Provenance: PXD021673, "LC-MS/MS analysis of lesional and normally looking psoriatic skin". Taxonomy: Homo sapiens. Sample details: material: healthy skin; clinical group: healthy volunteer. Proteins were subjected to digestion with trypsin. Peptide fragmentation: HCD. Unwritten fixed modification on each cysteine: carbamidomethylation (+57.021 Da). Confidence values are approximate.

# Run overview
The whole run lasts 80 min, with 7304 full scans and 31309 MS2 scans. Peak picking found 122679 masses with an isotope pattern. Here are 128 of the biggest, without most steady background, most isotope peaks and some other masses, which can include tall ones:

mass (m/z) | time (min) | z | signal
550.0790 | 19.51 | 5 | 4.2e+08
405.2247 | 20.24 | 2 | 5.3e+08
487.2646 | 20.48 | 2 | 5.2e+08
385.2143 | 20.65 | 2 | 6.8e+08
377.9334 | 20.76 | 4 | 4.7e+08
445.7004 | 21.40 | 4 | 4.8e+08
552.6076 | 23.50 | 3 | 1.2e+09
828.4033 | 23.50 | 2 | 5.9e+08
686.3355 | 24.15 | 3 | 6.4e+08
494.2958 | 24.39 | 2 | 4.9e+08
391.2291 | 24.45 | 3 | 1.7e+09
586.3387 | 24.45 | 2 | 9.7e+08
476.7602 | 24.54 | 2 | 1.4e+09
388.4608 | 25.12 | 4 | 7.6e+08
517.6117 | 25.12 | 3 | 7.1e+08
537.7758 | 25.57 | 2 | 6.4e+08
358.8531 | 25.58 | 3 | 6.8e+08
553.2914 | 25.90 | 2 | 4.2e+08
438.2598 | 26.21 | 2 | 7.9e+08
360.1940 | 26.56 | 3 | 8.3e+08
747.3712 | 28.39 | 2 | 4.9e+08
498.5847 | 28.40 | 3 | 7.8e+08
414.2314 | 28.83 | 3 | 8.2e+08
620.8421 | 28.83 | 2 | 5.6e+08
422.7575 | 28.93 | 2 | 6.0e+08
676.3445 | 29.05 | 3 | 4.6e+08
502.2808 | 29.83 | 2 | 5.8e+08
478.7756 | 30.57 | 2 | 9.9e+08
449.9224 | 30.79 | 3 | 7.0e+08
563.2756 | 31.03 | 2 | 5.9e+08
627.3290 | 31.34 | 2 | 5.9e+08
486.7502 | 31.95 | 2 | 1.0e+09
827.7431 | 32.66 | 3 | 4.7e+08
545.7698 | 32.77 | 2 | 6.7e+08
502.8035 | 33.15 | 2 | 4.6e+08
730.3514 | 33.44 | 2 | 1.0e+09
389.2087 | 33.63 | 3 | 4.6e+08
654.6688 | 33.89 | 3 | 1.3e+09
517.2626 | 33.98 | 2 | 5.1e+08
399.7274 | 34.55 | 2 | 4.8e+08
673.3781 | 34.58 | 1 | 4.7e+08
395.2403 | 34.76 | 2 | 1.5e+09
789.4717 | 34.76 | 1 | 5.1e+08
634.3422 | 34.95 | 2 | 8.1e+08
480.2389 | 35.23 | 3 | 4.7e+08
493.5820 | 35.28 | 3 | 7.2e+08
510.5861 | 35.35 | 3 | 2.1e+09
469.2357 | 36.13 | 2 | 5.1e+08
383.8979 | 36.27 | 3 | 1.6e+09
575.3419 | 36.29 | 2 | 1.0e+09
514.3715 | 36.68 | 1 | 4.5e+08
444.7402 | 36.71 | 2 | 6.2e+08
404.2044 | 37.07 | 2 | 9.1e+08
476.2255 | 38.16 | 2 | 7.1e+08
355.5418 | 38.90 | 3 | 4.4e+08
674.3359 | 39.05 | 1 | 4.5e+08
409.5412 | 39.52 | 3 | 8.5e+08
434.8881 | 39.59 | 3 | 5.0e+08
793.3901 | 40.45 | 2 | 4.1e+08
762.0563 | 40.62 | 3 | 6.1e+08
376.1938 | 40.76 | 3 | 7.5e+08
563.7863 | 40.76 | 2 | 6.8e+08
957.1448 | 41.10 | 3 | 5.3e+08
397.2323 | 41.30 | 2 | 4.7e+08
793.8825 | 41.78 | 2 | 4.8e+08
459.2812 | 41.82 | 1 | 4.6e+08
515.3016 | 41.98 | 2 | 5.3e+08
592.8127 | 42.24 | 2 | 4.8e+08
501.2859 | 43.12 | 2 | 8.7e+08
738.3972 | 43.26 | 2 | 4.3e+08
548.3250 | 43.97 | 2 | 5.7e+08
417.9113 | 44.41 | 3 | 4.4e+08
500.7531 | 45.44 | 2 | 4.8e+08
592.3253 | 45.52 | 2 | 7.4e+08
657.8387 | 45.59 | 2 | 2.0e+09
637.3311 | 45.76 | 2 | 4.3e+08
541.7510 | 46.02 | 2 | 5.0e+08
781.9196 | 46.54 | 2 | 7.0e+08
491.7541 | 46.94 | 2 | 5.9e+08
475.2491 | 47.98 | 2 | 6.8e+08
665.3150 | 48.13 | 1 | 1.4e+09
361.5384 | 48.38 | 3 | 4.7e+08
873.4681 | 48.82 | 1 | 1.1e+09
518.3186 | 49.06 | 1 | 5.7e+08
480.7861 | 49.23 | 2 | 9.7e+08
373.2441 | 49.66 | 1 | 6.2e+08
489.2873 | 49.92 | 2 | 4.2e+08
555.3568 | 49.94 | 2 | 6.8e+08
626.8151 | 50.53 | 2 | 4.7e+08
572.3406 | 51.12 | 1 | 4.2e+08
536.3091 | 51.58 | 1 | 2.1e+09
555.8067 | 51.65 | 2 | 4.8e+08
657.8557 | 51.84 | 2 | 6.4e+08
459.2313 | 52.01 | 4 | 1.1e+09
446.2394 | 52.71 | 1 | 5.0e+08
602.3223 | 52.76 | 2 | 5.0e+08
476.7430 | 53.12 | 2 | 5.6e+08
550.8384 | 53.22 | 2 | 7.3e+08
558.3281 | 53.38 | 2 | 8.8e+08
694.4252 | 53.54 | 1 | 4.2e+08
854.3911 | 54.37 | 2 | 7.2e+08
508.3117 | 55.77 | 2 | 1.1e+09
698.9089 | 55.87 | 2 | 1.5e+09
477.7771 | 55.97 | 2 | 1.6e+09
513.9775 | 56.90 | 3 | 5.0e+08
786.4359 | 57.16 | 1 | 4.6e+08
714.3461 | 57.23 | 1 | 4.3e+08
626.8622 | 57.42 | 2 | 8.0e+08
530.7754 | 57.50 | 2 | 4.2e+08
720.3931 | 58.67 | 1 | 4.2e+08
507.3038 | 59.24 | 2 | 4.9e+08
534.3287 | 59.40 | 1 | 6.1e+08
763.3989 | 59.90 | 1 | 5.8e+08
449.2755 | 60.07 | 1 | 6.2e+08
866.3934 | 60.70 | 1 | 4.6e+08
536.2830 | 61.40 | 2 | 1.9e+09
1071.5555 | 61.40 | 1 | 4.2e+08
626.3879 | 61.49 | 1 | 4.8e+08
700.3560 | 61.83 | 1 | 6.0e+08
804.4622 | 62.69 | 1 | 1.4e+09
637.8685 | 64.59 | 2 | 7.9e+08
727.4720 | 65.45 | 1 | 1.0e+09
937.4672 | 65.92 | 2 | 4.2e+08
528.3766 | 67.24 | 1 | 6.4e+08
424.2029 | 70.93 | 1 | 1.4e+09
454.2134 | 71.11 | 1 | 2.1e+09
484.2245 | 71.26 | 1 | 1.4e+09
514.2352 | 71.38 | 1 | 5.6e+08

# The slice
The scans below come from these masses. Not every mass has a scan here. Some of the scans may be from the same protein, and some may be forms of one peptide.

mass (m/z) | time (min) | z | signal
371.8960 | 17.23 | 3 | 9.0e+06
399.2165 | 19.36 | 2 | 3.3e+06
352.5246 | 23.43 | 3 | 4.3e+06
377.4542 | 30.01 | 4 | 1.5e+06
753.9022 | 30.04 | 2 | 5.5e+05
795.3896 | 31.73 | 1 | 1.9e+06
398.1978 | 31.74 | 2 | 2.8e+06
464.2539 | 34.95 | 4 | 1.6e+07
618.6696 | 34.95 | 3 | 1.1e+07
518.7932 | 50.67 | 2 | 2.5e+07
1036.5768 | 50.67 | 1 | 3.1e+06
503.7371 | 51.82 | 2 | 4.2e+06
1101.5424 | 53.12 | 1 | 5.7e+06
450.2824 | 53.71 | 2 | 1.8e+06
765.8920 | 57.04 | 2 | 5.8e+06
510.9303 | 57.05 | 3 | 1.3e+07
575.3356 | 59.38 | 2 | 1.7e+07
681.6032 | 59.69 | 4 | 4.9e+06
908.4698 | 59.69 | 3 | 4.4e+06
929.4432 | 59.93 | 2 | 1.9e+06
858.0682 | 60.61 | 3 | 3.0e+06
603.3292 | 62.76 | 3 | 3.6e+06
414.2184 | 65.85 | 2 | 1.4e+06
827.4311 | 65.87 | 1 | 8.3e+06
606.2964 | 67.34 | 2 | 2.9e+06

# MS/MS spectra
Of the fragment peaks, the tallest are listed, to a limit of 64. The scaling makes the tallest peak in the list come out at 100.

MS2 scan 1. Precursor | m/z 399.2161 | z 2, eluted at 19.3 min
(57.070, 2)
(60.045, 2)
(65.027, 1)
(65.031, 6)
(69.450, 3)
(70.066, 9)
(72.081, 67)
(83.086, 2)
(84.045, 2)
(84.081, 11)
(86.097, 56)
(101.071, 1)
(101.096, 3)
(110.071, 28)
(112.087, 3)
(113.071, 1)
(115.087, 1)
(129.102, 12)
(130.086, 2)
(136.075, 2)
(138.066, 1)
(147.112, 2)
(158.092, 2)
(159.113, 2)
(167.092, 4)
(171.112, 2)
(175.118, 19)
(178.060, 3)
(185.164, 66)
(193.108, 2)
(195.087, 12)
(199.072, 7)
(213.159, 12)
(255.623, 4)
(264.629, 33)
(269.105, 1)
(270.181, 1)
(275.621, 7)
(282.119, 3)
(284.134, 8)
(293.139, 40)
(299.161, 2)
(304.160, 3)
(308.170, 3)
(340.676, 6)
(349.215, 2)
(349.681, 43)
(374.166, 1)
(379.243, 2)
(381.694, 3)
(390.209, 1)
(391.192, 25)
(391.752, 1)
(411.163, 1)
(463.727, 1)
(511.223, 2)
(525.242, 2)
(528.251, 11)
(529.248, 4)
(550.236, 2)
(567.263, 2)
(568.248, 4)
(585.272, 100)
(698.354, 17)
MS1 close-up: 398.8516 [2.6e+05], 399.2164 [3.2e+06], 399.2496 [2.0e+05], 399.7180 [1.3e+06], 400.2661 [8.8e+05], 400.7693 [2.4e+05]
Possible identities:
#1 VLGHSER	confident, 99%
Source protein: Triosephosphate isomerase (TPI1, P60174)
Interpreted peaks: 60.05 imm(S) | 72.08 imm(V) | 84.05 imm(E-H2O) | 86.10 imm(L/I) | 110.07 imm(H) | 112.09 imm(R-NH3) | 158.09 y1-NH3 | 167.09 GH-CO internal | 171.11 LG internal | 175.12 y1 | 185.16 a2 | 195.09 GH internal | 213.16 b2 | 255.62 y4-H2O 2+ | 264.63 y4 2+ | 270.18 b3 | 282.12 GHS internal | 284.13 y5-H2O 2+ | 293.14 y5 2+ | 304.16 y2 | 308.17 LGH internal | 340.68 y6-H2O 2+ | 349.68 y6 2+ | 374.17 y3-NH3 | 390.21 prec-H2O 2+ | 391.19 y3 | 411.16 GHSE internal | 511.22 y4-NH3 | 528.25 y4 | 567.26 y5-H2O | 568.25 y5-NH3 | 585.27 y5 | 698.35 y6

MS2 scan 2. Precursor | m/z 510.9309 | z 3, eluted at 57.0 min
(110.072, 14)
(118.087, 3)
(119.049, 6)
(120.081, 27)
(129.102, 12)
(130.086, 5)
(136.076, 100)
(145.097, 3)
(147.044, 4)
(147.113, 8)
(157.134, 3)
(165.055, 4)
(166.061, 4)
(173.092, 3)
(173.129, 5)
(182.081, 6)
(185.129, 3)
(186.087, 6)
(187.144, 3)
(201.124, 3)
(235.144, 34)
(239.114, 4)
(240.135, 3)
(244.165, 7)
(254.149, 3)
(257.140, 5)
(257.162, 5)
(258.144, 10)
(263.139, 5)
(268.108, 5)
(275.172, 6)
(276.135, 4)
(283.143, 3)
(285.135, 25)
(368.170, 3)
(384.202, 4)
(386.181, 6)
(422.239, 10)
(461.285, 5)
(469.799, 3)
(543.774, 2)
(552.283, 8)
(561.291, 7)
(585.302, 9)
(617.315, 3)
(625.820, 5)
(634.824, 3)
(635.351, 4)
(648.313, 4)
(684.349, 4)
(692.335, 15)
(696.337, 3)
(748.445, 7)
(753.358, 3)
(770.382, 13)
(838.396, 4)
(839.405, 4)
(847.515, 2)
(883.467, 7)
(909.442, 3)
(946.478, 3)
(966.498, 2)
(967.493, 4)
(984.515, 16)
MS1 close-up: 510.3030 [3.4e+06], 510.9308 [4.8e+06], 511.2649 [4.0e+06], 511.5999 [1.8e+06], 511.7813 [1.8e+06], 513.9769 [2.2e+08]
Possible identities:
#1 YVFHTLGQYFQK	confident, 99%
Source protein: Transmembrane glycoprotein NMB (GPNMB, Q14956)
Interpreted peaks: 110.07 imm(H) | 120.08 imm(F) | 129.10 y1-H2O | 130.09 y1-NH3 | 136.08 imm(Y) | 147.11 y1 | 186.09 GQ internal | 235.14 a2 | 239.11 HT internal | 257.14 FH-CO internal | 257.16 y2-H2O | 258.14 y2-NH3 | 263.14 b2 | 275.17 y2 | 276.14 FQ internal | 285.14 FH internal | 368.17 FHT-H2O internal | 384.20 VFH internal | 386.18 FHT internal | 422.24 y3 | 552.28 y9-H2O 2+ | 561.29 y9 2+ | 585.30 y4 | 625.82 y10-H2O 2+ | 634.82 y10 2+ | 648.31 b5 | 696.34 y5-NH3 | 753.36 y6-NH3 | 770.38 y6 | 883.47 y7 | 946.48 b8 | 966.50 y8-H2O | 967.49 y8-NH3 | 984.52 y8

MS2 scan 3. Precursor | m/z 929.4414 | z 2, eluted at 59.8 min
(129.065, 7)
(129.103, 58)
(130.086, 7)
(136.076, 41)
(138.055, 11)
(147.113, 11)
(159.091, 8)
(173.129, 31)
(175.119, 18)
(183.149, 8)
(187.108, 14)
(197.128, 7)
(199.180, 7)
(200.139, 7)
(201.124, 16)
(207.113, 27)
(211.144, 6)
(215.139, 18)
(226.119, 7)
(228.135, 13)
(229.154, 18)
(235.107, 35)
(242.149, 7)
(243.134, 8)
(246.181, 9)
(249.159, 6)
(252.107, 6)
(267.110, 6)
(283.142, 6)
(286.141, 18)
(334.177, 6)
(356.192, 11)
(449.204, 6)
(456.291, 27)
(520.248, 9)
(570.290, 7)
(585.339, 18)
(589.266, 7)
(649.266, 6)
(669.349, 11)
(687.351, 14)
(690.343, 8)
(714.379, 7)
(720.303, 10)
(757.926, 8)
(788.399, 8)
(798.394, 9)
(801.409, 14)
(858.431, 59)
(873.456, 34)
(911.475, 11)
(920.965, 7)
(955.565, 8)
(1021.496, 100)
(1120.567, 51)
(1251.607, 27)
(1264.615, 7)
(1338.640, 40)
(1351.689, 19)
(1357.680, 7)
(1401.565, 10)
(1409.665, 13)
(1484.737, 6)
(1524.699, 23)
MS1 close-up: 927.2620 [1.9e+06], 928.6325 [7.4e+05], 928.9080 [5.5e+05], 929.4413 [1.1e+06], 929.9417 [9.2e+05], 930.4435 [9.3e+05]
Possible identities:
#1 SFVDASMVYGSEEPLAR	confident, 99%
Source protein: Myeloperoxidase (MPO, P05164)
Interpreted peaks: 136.08 imm(Y) | 175.12 y1 | 183.15 PL-CO internal | 207.11 a2 | 211.14 PL internal | 235.11 b2 | 286.14 VDA internal | 334.18 b3 | 449.20 b4 | 456.29 y4 | 585.34 y5 | 589.27 b6-H2O | 714.38 y6 | 720.30 b7-H2O | 801.41 y7 | 858.43 y8 | 1021.50 y9 | 1120.57 y10 | 1251.61 y11 | 1338.64 y12 | 1409.67 y13 | 1524.70 y14

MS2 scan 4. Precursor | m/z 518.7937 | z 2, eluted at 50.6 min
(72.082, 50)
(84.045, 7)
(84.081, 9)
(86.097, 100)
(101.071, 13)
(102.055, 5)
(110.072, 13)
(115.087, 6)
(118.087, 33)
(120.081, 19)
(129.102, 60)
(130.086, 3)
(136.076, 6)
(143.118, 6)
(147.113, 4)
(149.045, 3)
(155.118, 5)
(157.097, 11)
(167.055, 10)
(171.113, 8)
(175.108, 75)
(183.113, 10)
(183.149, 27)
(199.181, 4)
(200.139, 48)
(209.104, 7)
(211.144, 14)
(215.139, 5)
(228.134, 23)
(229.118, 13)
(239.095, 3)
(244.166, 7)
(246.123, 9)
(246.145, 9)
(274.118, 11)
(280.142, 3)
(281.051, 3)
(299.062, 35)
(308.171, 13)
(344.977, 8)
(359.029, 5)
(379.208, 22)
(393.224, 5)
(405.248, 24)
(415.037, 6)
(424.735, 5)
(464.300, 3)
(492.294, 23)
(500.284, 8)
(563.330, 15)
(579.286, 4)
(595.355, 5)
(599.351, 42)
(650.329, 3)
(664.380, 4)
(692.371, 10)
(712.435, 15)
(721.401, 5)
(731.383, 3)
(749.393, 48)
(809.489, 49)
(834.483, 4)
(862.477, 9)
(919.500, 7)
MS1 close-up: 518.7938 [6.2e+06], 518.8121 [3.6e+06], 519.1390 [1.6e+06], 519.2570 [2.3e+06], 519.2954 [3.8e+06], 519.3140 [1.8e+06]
Possible identities:
#1 VAHALAEGLGV	confident, 99%
Source protein: Triosephosphate isomerase (TPI1, P60174)
Interpreted peaks: 72.08 imm(V) | 84.05 imm(E-H2O) | 86.10 imm(L/I) | 102.06 imm(E) | 110.07 imm(H) | 118.09 y1 | 143.12 a2 | 157.10 y2-H2O | 171.11 b2 | 175.11 y2 | 209.10 AH internal | 228.13 GLG internal | 280.14 AHA internal | 308.17 b3 | 379.21 b4 | 393.22 AHAL internal | 424.74 y9-H2O 2+ | 464.30 a5 | 492.29 b5 | 563.33 b6 | 664.38 a7 | 692.37 b7 | 721.40 a8 | 731.38 b8-H2O | 749.39 b8 | 834.48 a9 | 862.48 b9 | 919.50 b10

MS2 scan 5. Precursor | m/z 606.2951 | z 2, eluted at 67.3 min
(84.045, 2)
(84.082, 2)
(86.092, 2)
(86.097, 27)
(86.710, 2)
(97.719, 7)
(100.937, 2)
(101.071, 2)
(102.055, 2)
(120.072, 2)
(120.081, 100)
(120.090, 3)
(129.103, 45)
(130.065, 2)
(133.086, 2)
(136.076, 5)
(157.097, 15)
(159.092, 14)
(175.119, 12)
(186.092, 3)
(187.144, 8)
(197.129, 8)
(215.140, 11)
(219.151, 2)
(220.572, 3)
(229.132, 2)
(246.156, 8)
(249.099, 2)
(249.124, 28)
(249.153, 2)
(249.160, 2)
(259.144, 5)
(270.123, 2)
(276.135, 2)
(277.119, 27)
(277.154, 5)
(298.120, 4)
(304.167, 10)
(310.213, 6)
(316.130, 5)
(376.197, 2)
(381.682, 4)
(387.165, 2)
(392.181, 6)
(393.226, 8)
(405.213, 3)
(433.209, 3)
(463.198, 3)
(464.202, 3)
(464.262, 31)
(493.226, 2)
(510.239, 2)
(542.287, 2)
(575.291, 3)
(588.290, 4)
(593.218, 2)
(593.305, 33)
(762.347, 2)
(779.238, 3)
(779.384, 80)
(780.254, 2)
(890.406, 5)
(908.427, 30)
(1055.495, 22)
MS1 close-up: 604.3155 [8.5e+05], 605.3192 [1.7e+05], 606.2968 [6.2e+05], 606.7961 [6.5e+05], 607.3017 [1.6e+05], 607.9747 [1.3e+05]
Possible identities:
#1 GVFEWEAFAR	confident, 99%
Source protein: Phosphoglycerate kinase 1 (PGK1, P00558)
Interpreted peaks: 84.05 imm(E-H2O) | 102.06 imm(E) | 120.08 imm(F) | 129.10 a2 | 157.10 b2 | 159.09 imm(W) | 175.12 y1 | 229.13 y2-NH3 | 246.16 y2 | 249.12 FE-CO internal | 277.12 FE internal | 298.12 EW-H2O internal | 304.17 b3 | 316.13 EW internal | 376.20 y3-NH3 | 381.68 y6-NH3 2+ | 387.17 WEA internal | 393.23 y3 | 405.21 a4 | 433.21 b4 | 463.20 FEW internal | 464.26 y4 | 575.29 y5-H2O | 593.31 y5 | 779.38 y6 | 908.43 y7 | 1055.50 y8

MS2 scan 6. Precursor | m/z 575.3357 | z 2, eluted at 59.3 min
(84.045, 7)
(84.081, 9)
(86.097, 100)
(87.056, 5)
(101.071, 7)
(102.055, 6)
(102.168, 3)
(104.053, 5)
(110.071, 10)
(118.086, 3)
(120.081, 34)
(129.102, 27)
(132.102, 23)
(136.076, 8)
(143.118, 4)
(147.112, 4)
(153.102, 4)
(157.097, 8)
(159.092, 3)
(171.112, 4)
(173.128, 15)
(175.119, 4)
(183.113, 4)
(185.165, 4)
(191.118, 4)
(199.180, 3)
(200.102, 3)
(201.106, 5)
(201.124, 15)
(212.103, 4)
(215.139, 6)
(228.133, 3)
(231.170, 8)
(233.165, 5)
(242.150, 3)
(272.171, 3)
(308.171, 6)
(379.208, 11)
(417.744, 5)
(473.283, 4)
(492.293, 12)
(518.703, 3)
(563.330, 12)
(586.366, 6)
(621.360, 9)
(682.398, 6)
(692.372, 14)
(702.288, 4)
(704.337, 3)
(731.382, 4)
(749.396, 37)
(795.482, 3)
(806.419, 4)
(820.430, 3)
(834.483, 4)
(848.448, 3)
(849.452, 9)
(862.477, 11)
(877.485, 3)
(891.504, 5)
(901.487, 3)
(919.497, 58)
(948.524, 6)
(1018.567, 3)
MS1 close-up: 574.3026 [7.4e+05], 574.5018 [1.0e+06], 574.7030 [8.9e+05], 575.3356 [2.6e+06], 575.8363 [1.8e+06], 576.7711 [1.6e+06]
Compared with scan 4, this peptide measures about 113.08 Da heavier. The peaks in common include that scan's b3, b4, b5, b6, b7, b8, b9 and b10. Shifted by that mass: that scan's y1 to 231.17 (y2 here).
Possible identities:
#1 VAHALAEGLGVI	confident, 99%
Source protein: Triosephosphate isomerase (TPI1, P60174)
Interpreted peaks: 84.05 imm(E-H2O) | 86.10 imm(L/I) | 102.06 imm(E) | 110.07 imm(H) | 129.10 GV-CO internal | 132.10 y1 | 143.12 a2 | 153.10 b2-H2O | 157.10 GV internal | 171.11 b2 | 228.13 GLG internal | 231.17 y2 | 308.17 b3 | 379.21 b4 | 492.29 b5 | 563.33 b6 | 692.37 b7 | 731.38 b8-H2O | 749.40 b8 | 834.48 a9 | 862.48 b9 | 891.50 a10 | 901.49 b10-H2O | 919.50 b10 | 1018.57 b11

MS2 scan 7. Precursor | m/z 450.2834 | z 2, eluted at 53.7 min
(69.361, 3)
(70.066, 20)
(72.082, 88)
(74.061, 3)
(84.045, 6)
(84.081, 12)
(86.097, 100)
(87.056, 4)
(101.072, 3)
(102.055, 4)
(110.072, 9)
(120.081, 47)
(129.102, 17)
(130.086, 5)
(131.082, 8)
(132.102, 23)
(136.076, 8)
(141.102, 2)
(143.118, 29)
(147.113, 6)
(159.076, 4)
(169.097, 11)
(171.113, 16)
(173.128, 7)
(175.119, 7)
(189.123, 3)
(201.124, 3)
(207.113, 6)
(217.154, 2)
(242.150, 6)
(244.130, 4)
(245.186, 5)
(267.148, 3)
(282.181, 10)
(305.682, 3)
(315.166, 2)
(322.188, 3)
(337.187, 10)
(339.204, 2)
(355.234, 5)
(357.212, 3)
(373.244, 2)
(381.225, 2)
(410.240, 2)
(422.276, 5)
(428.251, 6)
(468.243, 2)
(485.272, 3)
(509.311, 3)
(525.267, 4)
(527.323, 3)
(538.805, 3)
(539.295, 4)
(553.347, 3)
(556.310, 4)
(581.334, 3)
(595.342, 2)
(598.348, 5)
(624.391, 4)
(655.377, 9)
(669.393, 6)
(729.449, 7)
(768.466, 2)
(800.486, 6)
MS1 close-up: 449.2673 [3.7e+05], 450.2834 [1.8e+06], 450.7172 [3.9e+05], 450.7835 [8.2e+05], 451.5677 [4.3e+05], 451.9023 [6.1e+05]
Possible identities:
#1 VADKIQLI	fairly confident, 95%
Source protein: Phosphoglycerate kinase 1 (PGK1, P00558) (or a close relative)
Interpreted peaks: 72.08 imm(V) | 84.05 imm(Q-NH3) | 84.08 imm(K-NH3) | 86.10 imm(L/I) | 101.07 imm(Q) | 132.10 y1 | 143.12 a2 | 171.11 b2 | 242.15 IQ internal | 244.13 DK internal | 245.19 y2 | 315.17 ADK internal | 355.23 y3-H2O | 357.21 DKI internal | 373.24 y3 | 428.25 ADKI internal | 485.27 DKIQ internal | 509.31 b5-H2O | 527.32 b5 | 655.38 b6 | 729.45 y6 | 768.47 b7 | 800.49 y7

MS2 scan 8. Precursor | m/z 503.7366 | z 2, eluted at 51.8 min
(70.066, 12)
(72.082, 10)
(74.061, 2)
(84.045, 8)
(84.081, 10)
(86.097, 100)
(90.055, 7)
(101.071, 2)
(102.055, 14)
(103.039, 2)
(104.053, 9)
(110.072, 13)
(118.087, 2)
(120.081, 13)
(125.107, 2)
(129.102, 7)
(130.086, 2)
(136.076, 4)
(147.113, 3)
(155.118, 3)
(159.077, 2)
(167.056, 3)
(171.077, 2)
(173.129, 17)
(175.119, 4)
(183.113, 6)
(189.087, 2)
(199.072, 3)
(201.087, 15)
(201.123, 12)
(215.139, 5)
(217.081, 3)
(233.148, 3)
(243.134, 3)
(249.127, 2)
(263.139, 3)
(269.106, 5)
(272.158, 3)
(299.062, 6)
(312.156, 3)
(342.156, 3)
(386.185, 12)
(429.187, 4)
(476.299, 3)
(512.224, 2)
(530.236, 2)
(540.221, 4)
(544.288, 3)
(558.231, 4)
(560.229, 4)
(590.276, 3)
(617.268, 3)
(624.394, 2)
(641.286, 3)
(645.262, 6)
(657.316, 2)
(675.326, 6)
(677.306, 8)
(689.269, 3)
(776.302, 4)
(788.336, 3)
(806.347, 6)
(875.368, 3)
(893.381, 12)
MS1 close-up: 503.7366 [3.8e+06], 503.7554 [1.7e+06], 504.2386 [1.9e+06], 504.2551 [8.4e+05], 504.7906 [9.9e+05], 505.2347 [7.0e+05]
Possible identities:
#1 LSESGFHMV	confident, 99%
Source protein: BTB/POZ domain-containing protein KCTD12 (KCTD12, Q96CX2)
Interpreted peaks: 72.08 imm(V) | 84.05 imm(E-H2O) | 86.10 imm(L/I) | 102.06 imm(E) | 104.05 imm(M) | 110.07 imm(H) | 118.09 y1 | 120.08 imm(F) | 173.13 a2 | 183.11 b2-H2O | 189.09 SE-CO internal | 199.07 SE-H2O internal | 201.12 b2 | 217.08 SE internal | 249.13 y2 | 269.11 HM internal | 312.16 b3-H2O | 342.16 GFH internal | 386.19 y3 | 429.19 SGFH internal | 590.28 y5 | 677.31 y6 | 788.34 y7-H2O | 806.35 y7 | 875.37 y8-H2O | 893.38 y8

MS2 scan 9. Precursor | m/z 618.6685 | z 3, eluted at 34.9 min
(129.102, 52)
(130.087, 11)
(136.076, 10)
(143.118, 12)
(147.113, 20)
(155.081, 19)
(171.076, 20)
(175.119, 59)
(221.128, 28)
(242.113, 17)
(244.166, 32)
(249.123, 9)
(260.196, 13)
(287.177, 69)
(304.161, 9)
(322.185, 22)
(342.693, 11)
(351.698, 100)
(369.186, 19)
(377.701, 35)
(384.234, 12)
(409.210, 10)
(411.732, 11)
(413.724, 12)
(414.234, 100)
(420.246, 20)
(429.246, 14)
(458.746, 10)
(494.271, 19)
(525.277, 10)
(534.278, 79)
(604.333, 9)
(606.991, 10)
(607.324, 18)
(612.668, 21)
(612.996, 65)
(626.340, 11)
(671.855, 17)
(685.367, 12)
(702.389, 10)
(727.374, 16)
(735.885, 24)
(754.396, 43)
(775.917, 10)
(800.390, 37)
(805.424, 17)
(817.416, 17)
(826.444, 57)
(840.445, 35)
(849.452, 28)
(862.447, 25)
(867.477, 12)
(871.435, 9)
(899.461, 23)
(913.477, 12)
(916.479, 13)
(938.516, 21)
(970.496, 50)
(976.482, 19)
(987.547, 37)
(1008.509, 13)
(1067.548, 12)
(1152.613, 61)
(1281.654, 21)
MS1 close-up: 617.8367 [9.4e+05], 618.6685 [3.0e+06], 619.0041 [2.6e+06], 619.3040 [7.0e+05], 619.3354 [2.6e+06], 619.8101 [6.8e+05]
Possible identities:
#1 LNRQNQIAVDEIRER	confident, 99%
Source protein: Myeloperoxidase (MPO, P05164)
Interpreted peaks: 175.12 y1 | 287.18 y4 2+ | 304.16 y2 | 342.69 y5-H2O 2+ | 351.70 y5 2+ | 369.19 b6-NH3 2+ | 377.70 b6 2+ | 384.23 b3 | 409.21 y6 2+ | 458.75 y7 2+ | 612.67 prec-H2O 3+ | 613.00 prec-NH3 3+ | 626.34 b5 | 671.86 y11 2+ | 685.37 y5-NH3 | 702.39 y5 | 727.37 y12-NH3 2+ | 735.89 y12 2+ | 754.40 b6 | 775.92 b13 2+ | 800.39 y6-NH3 | 805.42 y13-NH3 2+ | 817.42 y6 | 840.45 b14 2+ | 862.45 y14-NH3 2+ | 867.48 b7 | 899.46 y7-NH3 | 916.48 y7 | 938.52 b8 | 970.50 y8-NH3 | 1152.61 b10 | 1281.65 b11

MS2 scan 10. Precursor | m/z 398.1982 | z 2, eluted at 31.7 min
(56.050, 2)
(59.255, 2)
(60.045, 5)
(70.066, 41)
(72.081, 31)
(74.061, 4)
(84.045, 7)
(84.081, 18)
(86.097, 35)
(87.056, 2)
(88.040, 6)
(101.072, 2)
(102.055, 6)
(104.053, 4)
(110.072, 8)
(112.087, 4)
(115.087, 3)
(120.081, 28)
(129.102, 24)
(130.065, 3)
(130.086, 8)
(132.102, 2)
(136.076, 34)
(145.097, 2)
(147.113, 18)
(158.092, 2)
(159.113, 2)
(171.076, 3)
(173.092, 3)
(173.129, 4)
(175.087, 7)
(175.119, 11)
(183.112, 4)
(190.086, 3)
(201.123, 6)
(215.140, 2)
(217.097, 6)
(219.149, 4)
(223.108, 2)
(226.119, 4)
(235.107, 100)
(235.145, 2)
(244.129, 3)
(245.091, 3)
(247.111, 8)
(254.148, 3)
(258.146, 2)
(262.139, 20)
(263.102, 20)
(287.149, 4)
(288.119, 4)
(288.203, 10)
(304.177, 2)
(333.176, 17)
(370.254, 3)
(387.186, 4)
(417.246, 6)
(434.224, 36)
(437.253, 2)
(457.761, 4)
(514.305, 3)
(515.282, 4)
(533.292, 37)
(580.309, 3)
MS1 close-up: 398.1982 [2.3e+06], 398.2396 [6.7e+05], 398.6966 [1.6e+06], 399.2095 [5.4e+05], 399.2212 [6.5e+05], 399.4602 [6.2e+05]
Possible identities:
#1 DFVTADK	confident, 99%
Source protein: Phosphoglycerate kinase 1 (PGK1, P00558)
Interpreted peaks: 72.08 imm(V) | 74.06 imm(T) | 84.08 imm(K-NH3) | 88.04 a1 | 120.08 imm(F) | 129.10 y1-H2O | 130.09 y1-NH3 | 145.10 TA-CO internal | 147.11 y1 | 173.09 TA internal | 173.13 VT-CO internal | 183.11 VT-H2O internal | 201.12 VT internal | 235.11 a2 | 244.13 y2-H2O | 245.09 b2-H2O | 258.15 y5-H2O 2+ | 262.14 y2 | 263.10 b2 | 288.12 TAD internal | 333.18 y3 | 387.19 VTAD internal | 434.22 y4 | 515.28 y5-H2O | 533.29 y5

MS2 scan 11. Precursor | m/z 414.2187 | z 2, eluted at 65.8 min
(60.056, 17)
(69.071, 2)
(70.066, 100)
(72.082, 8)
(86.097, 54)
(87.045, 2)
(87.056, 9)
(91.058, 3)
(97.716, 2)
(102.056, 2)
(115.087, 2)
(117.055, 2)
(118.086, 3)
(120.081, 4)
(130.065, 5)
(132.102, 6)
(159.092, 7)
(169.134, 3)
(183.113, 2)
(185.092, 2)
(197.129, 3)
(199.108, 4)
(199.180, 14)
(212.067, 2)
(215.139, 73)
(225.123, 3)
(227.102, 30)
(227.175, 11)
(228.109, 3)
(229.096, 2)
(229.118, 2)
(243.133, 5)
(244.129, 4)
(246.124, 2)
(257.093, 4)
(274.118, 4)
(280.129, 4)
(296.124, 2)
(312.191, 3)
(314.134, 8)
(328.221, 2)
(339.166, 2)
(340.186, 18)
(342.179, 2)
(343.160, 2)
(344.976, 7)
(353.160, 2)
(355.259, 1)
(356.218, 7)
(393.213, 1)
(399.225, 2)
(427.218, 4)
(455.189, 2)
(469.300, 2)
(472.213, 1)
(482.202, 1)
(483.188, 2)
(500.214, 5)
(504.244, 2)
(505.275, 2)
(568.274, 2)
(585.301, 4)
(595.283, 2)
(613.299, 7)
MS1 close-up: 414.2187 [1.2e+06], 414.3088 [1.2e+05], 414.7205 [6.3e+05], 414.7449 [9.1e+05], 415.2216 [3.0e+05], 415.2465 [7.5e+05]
Possible identities:
#1 WSPELPV	fairly confident, 85%
#2 none of these	doubtful, 15%
Source protein: Beta-2-glycoprotein 1 (APOH, P02749)
Interpreted peaks: 70.07 imm(P) | 72.08 imm(V) | 86.10 imm(L/I) | 102.06 imm(E) | 118.09 y1 | 159.09 imm(W) | 185.09 SP internal | 197.13 y2-H2O | 199.11 PE-CO internal | 215.14 y2 | 225.12 EL-H2O internal | 227.10 PE internal | 243.13 EL internal | 246.12 a2 | 274.12 b2 | 296.12 SPE-H2O internal | 314.13 SPE internal | 328.22 y3 | 340.19 PEL internal | 353.16 b3-H2O | 427.22 SPEL internal | 482.20 b4-H2O | 500.21 b4 | 585.30 a5 | 595.28 b5-H2O | 613.30 b5

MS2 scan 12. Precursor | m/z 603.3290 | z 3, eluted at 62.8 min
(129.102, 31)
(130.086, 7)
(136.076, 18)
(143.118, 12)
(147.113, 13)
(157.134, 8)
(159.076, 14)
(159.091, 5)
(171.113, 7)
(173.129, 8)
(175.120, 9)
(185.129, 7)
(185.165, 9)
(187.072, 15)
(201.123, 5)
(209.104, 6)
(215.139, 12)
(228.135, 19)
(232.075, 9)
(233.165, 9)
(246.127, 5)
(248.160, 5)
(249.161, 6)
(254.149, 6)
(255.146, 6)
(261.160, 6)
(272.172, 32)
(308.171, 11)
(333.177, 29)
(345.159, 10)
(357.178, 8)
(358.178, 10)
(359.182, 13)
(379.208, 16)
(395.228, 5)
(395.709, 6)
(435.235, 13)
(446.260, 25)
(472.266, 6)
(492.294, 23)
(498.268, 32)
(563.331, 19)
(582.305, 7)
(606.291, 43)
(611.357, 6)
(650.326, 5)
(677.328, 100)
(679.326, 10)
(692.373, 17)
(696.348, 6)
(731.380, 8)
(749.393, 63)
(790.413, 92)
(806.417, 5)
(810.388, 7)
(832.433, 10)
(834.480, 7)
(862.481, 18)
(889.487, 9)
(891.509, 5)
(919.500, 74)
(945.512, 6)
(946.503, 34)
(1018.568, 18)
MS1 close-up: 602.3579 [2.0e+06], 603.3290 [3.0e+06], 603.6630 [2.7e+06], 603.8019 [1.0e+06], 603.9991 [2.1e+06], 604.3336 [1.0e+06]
Against scan 6, this peptide measures about 658.31 Da heavier. Recurring here: scan 6's b4, b5, b6, b7, b8, b9, b10 and b11. Moved by the same mass: that scan's y1 to 790.41 (y7 here), y2 to 889.49 (y8 here).
Possible identities:
#1 VAHALAEGLGVIACIGEK	confident, 99%
Source protein: Triosephosphate isomerase (TPI1, P60174)
Interpreted peaks: 129.10 y1-H2O | 130.09 y1-NH3 | 143.12 a2 | 147.11 y1 | 157.13 AL-CO internal | 159.08 EG-CO internal | 171.11 b2 | 185.13 AL internal | 187.07 EG internal | 209.10 AH internal | 228.14 GLG internal | 232.08 AC internal | 308.17 b3 | 333.18 y3 | 345.16 IAC internal | 357.18 EGLG internal | 379.21 b4 | 395.71 y7 2+ | 446.26 y4 | 492.29 b5 | 563.33 b6 | 606.29 y5 | 677.33 y6 | 692.37 b7 | 731.38 b8-H2O | 749.39 b8 | 790.41 y7 | 834.48 a9 | 862.48 b9 | 889.49 y8 | 891.51 a10 | 919.50 b10 | 946.50 y9 | 1018.57 b11

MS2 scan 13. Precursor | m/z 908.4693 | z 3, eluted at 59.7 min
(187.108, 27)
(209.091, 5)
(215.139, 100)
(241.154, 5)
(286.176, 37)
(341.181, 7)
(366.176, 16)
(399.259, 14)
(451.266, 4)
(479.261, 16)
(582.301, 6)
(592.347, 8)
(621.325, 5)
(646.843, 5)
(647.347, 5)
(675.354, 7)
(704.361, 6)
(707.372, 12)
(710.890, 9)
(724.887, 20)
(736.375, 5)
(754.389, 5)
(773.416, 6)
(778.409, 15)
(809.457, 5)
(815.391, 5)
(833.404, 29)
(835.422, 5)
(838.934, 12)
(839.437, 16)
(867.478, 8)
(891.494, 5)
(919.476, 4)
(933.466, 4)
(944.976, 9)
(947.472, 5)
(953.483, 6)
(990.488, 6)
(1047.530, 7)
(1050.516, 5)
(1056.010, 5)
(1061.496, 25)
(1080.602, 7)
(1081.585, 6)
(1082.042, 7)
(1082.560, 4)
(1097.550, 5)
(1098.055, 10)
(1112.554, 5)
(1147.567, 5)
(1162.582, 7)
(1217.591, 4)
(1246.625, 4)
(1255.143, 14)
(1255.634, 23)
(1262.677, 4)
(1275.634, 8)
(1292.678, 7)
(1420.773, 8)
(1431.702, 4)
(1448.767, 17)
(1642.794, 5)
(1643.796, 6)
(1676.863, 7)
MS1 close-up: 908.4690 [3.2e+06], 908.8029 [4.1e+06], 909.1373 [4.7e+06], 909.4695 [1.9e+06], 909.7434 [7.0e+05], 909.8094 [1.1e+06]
Possible identities:
#1 SVVLMSHLGRPDGVPMPDKYSLEPV	confident, 99%
Source protein: Phosphoglycerate kinase 1 (PGK1, P00558)
Interpreted peaks: 187.11 b2 | 215.14 y2 | 286.18 b3 | 341.18 PDK internal | 399.26 b4 | 646.84 b12 2+ | 647.35 b12 2+ iso1 | 675.35 b13 2+ | 704.36 PDKYSL internal | 724.89 b14 2+ | 736.38 b7-H2O | 754.39 b7 | 773.42 b15 2+ | 838.93 b16 2+ | 839.44 b16 2+ iso1 | 867.48 b8 | 944.98 b18 2+ | 1047.53 y9 | 1080.60 b10 | 1082.04 b20-NH3 2+ | 1097.55 y20 2+ | 1098.06 y20 2+ iso1 | 1246.63 b23-NH3 2+ | 1255.14 b23 2+ | 1255.63 b23 2+ iso1 | 1275.63 y11 | 1292.68 b12 | 1420.77 a14 | 1448.77 b14 | 1643.80 y15 | 1676.86 b16

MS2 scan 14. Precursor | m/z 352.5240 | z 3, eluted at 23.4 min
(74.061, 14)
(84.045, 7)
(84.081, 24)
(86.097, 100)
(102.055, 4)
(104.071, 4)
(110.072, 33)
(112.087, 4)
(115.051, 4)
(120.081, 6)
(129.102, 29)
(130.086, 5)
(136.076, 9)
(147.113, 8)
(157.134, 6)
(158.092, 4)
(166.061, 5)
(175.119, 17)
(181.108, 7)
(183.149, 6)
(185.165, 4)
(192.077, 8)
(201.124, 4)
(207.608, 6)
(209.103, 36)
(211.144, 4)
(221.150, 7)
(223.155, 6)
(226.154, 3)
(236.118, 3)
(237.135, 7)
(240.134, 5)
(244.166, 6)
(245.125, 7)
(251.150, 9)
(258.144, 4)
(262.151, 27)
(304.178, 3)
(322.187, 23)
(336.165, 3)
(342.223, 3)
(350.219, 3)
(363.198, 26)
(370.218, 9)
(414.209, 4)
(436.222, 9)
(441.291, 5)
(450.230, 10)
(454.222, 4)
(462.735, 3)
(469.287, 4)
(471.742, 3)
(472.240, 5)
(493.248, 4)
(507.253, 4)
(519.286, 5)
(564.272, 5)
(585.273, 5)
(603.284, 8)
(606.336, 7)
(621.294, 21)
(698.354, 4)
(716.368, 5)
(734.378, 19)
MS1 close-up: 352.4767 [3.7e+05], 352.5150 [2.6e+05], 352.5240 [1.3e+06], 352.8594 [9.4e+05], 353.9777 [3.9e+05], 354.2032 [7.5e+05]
Possible identities:
#1 LAHLGGGSTSR	confident, 99%
Source protein: Dolichyl-diphosphooligosaccharide--protein glycosyltransferase subunit 1 (RPN1, P04843)
Interpreted peaks: 74.06 imm(T) | 86.10 imm(L/I) | 110.07 imm(H) | 112.09 imm(R-NH3) | 115.05 GG internal | 157.13 a2 | 158.09 y1-NH3 | 175.12 y1 | 181.11 AH-CO internal | 209.10 AH internal | 223.16 HL-CO internal | 245.13 y2-NH3 | 251.15 HL internal | 262.15 y2 | 304.18 b3-H2O | 322.19 b3 | 363.20 y3 | 436.22 y9 2+ | 450.23 y4 | 462.74 y10-H2O 2+ | 471.74 y10 2+ | 507.25 y5 | 564.27 y6 | 603.28 y7-H2O | 606.34 b7 | 621.29 y7 | 716.37 y8-H2O | 734.38 y8

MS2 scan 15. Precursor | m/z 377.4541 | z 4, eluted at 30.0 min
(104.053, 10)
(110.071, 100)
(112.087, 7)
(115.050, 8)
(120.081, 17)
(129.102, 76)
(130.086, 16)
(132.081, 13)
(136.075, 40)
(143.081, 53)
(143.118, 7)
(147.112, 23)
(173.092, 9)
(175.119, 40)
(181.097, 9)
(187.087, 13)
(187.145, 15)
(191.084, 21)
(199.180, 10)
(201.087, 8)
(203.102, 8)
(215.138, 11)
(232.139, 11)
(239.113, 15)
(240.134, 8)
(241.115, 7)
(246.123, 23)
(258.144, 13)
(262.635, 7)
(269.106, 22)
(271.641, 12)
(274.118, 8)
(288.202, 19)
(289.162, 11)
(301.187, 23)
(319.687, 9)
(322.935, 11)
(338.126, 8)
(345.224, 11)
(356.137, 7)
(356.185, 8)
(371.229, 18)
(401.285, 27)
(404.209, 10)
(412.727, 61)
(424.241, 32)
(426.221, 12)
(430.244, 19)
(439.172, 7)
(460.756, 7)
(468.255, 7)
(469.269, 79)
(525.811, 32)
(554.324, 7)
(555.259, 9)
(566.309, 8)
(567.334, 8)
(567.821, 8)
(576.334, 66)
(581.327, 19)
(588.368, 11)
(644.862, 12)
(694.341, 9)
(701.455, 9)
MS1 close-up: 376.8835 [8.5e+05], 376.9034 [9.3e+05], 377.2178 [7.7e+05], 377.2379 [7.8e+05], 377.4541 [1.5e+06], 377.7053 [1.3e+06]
Possible identities:
#1 SMHTLLLREHNR	confident, 99%
Source protein: Myeloperoxidase (MPO, P05164)
Interpreted peaks: 104.05 imm(M) | 110.07 imm(H) | 112.09 imm(R-NH3) | 175.12 y1 | 187.15 TL-CO internal | 191.08 a2 | 215.14 TL internal | 239.11 HT internal | 269.11 MH internal | 289.16 y2 | 322.94 y10 4+ | 338.13 b3-H2O | 356.14 b3 | 356.19 y5 2+ | 404.21 y6-NH3 2+ | 412.73 y6 2+ | 426.22 y3 | 430.24 y10 3+ | 439.17 b4-H2O | 460.76 y7-NH3 2+ | 468.26 b8-NH3 2+ | 469.27 y7 2+ | 525.81 y8 2+ | 555.26 y4 | 567.33 y9-H2O 2+ | 567.82 y9-NH3 2+ | 576.33 y9 2+ | 644.86 y10 2+ | 694.34 y5-NH3

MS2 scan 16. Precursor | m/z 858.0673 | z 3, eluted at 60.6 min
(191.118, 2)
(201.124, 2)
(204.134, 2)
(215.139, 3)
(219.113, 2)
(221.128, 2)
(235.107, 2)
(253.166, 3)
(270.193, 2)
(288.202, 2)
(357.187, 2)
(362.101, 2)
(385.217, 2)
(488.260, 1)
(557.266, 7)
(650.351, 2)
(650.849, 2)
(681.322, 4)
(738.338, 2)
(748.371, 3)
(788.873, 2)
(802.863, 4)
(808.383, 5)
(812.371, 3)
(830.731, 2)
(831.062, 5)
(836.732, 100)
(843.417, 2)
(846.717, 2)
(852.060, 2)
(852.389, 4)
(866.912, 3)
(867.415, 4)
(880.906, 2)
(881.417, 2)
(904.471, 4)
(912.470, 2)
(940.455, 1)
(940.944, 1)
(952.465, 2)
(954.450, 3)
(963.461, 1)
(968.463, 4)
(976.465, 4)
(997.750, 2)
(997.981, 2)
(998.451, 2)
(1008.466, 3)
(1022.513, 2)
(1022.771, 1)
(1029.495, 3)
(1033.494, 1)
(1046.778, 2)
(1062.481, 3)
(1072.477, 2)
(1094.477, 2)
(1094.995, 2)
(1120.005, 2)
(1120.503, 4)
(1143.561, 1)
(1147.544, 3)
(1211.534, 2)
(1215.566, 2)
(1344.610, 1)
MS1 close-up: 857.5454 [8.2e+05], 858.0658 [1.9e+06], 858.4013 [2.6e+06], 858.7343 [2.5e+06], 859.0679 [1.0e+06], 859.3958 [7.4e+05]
Possible identities:
#1 LRDGDRFWWENEGVFSM[Oxidation]QQR	fairly confident, 90%
Source protein: Myeloperoxidase (MPO, P05164)
Interpreted peaks: 253.17 b2-NH3 | 270.19 b2 | 357.19 b6 2+ | 385.22 b3 | 557.27 b5 | 681.32 b10 2+ | 738.34 b11 2+ | 748.37 y6-CH4SO | 802.86 b12 2+ | 812.37 y6 | 836.73 prec-CH4SO 3+ | 843.42 b7-NH3 | 852.06 prec-H2O 3+ | 852.39 prec-NH3 3+ | 880.91 b14 2+ | 954.45 b15 2+ | 968.46 y8 | 976.47 y15-CH4SO 2+ | 1008.47 y15 2+ | 1029.50 b8-NH3 | 1062.48 b17-H2O 2+ | 1094.48 y17 2+ | 1147.54 y10-CH4SO | 1211.53 y10 | 1215.57 b9-NH3 | 1344.61 b10-NH3

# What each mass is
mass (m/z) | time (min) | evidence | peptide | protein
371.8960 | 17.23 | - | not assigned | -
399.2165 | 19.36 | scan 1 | VLGHSER | TPI1
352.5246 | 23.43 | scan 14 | LAHLGGGSTSR | RPN1
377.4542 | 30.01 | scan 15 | SMHTLLLREHNR | MPO
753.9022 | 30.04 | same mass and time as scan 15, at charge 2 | SMHTLLLREHNR | MPO
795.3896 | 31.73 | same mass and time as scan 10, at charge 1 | DFVTADK | PGK1
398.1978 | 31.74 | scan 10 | DFVTADK | PGK1
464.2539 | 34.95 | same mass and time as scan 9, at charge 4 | LNRQNQIAVDEIRER | MPO
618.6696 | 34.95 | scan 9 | LNRQNQIAVDEIRER | MPO
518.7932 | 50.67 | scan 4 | VAHALAEGLGV | TPI1
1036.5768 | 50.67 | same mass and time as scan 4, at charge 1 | VAHALAEGLGV | TPI1
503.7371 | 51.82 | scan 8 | LSESGFHMV | KCTD12
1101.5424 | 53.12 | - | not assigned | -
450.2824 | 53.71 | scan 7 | VADKIQLI | PGK1 (or a close relative)
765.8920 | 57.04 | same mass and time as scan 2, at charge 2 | YVFHTLGQYFQK | GPNMB
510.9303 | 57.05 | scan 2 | YVFHTLGQYFQK | GPNMB
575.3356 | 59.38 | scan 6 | VAHALAEGLGVI | TPI1
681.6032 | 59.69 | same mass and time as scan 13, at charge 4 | SVVLMSHLGRPDGVPMPDKYSLEPV | PGK1
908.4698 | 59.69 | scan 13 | SVVLMSHLGRPDGVPMPDKYSLEPV | PGK1
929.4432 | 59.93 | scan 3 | SFVDASMVYGSEEPLAR | MPO
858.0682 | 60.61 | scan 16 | LRDGDRFWWENEGVFSM[Oxidation]QQR | MPO
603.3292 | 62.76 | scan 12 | VAHALAEGLGVIACIGEK | TPI1
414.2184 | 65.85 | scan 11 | WSPELPV | APOH
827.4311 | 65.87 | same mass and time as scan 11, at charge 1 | WSPELPV | APOH
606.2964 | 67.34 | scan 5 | GVFEWEAFAR | PGK1

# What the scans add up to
- Scans 1, 4, 6 and 12: 4 peptides of Triosephosphate isomerase (TPI1, P60174). These scans cover residues 93-99 and 114-131 of its 249 residues.
- Scans 3, 9, 15 and 16: 4 peptides of Myeloperoxidase (MPO, P05164). These scans cover residues 335-351, 414-425, 557-571 and 672-691 of its 745 residues.
- Scans 5, 7, 10 and 13: 4 peptides of Phosphoglycerate kinase 1 (PGK1, P00558). These scans cover residues 57-81, 217-224, 285-291 and 341-350 of its 417 residues. 1 of the peptides could also come from a close relative.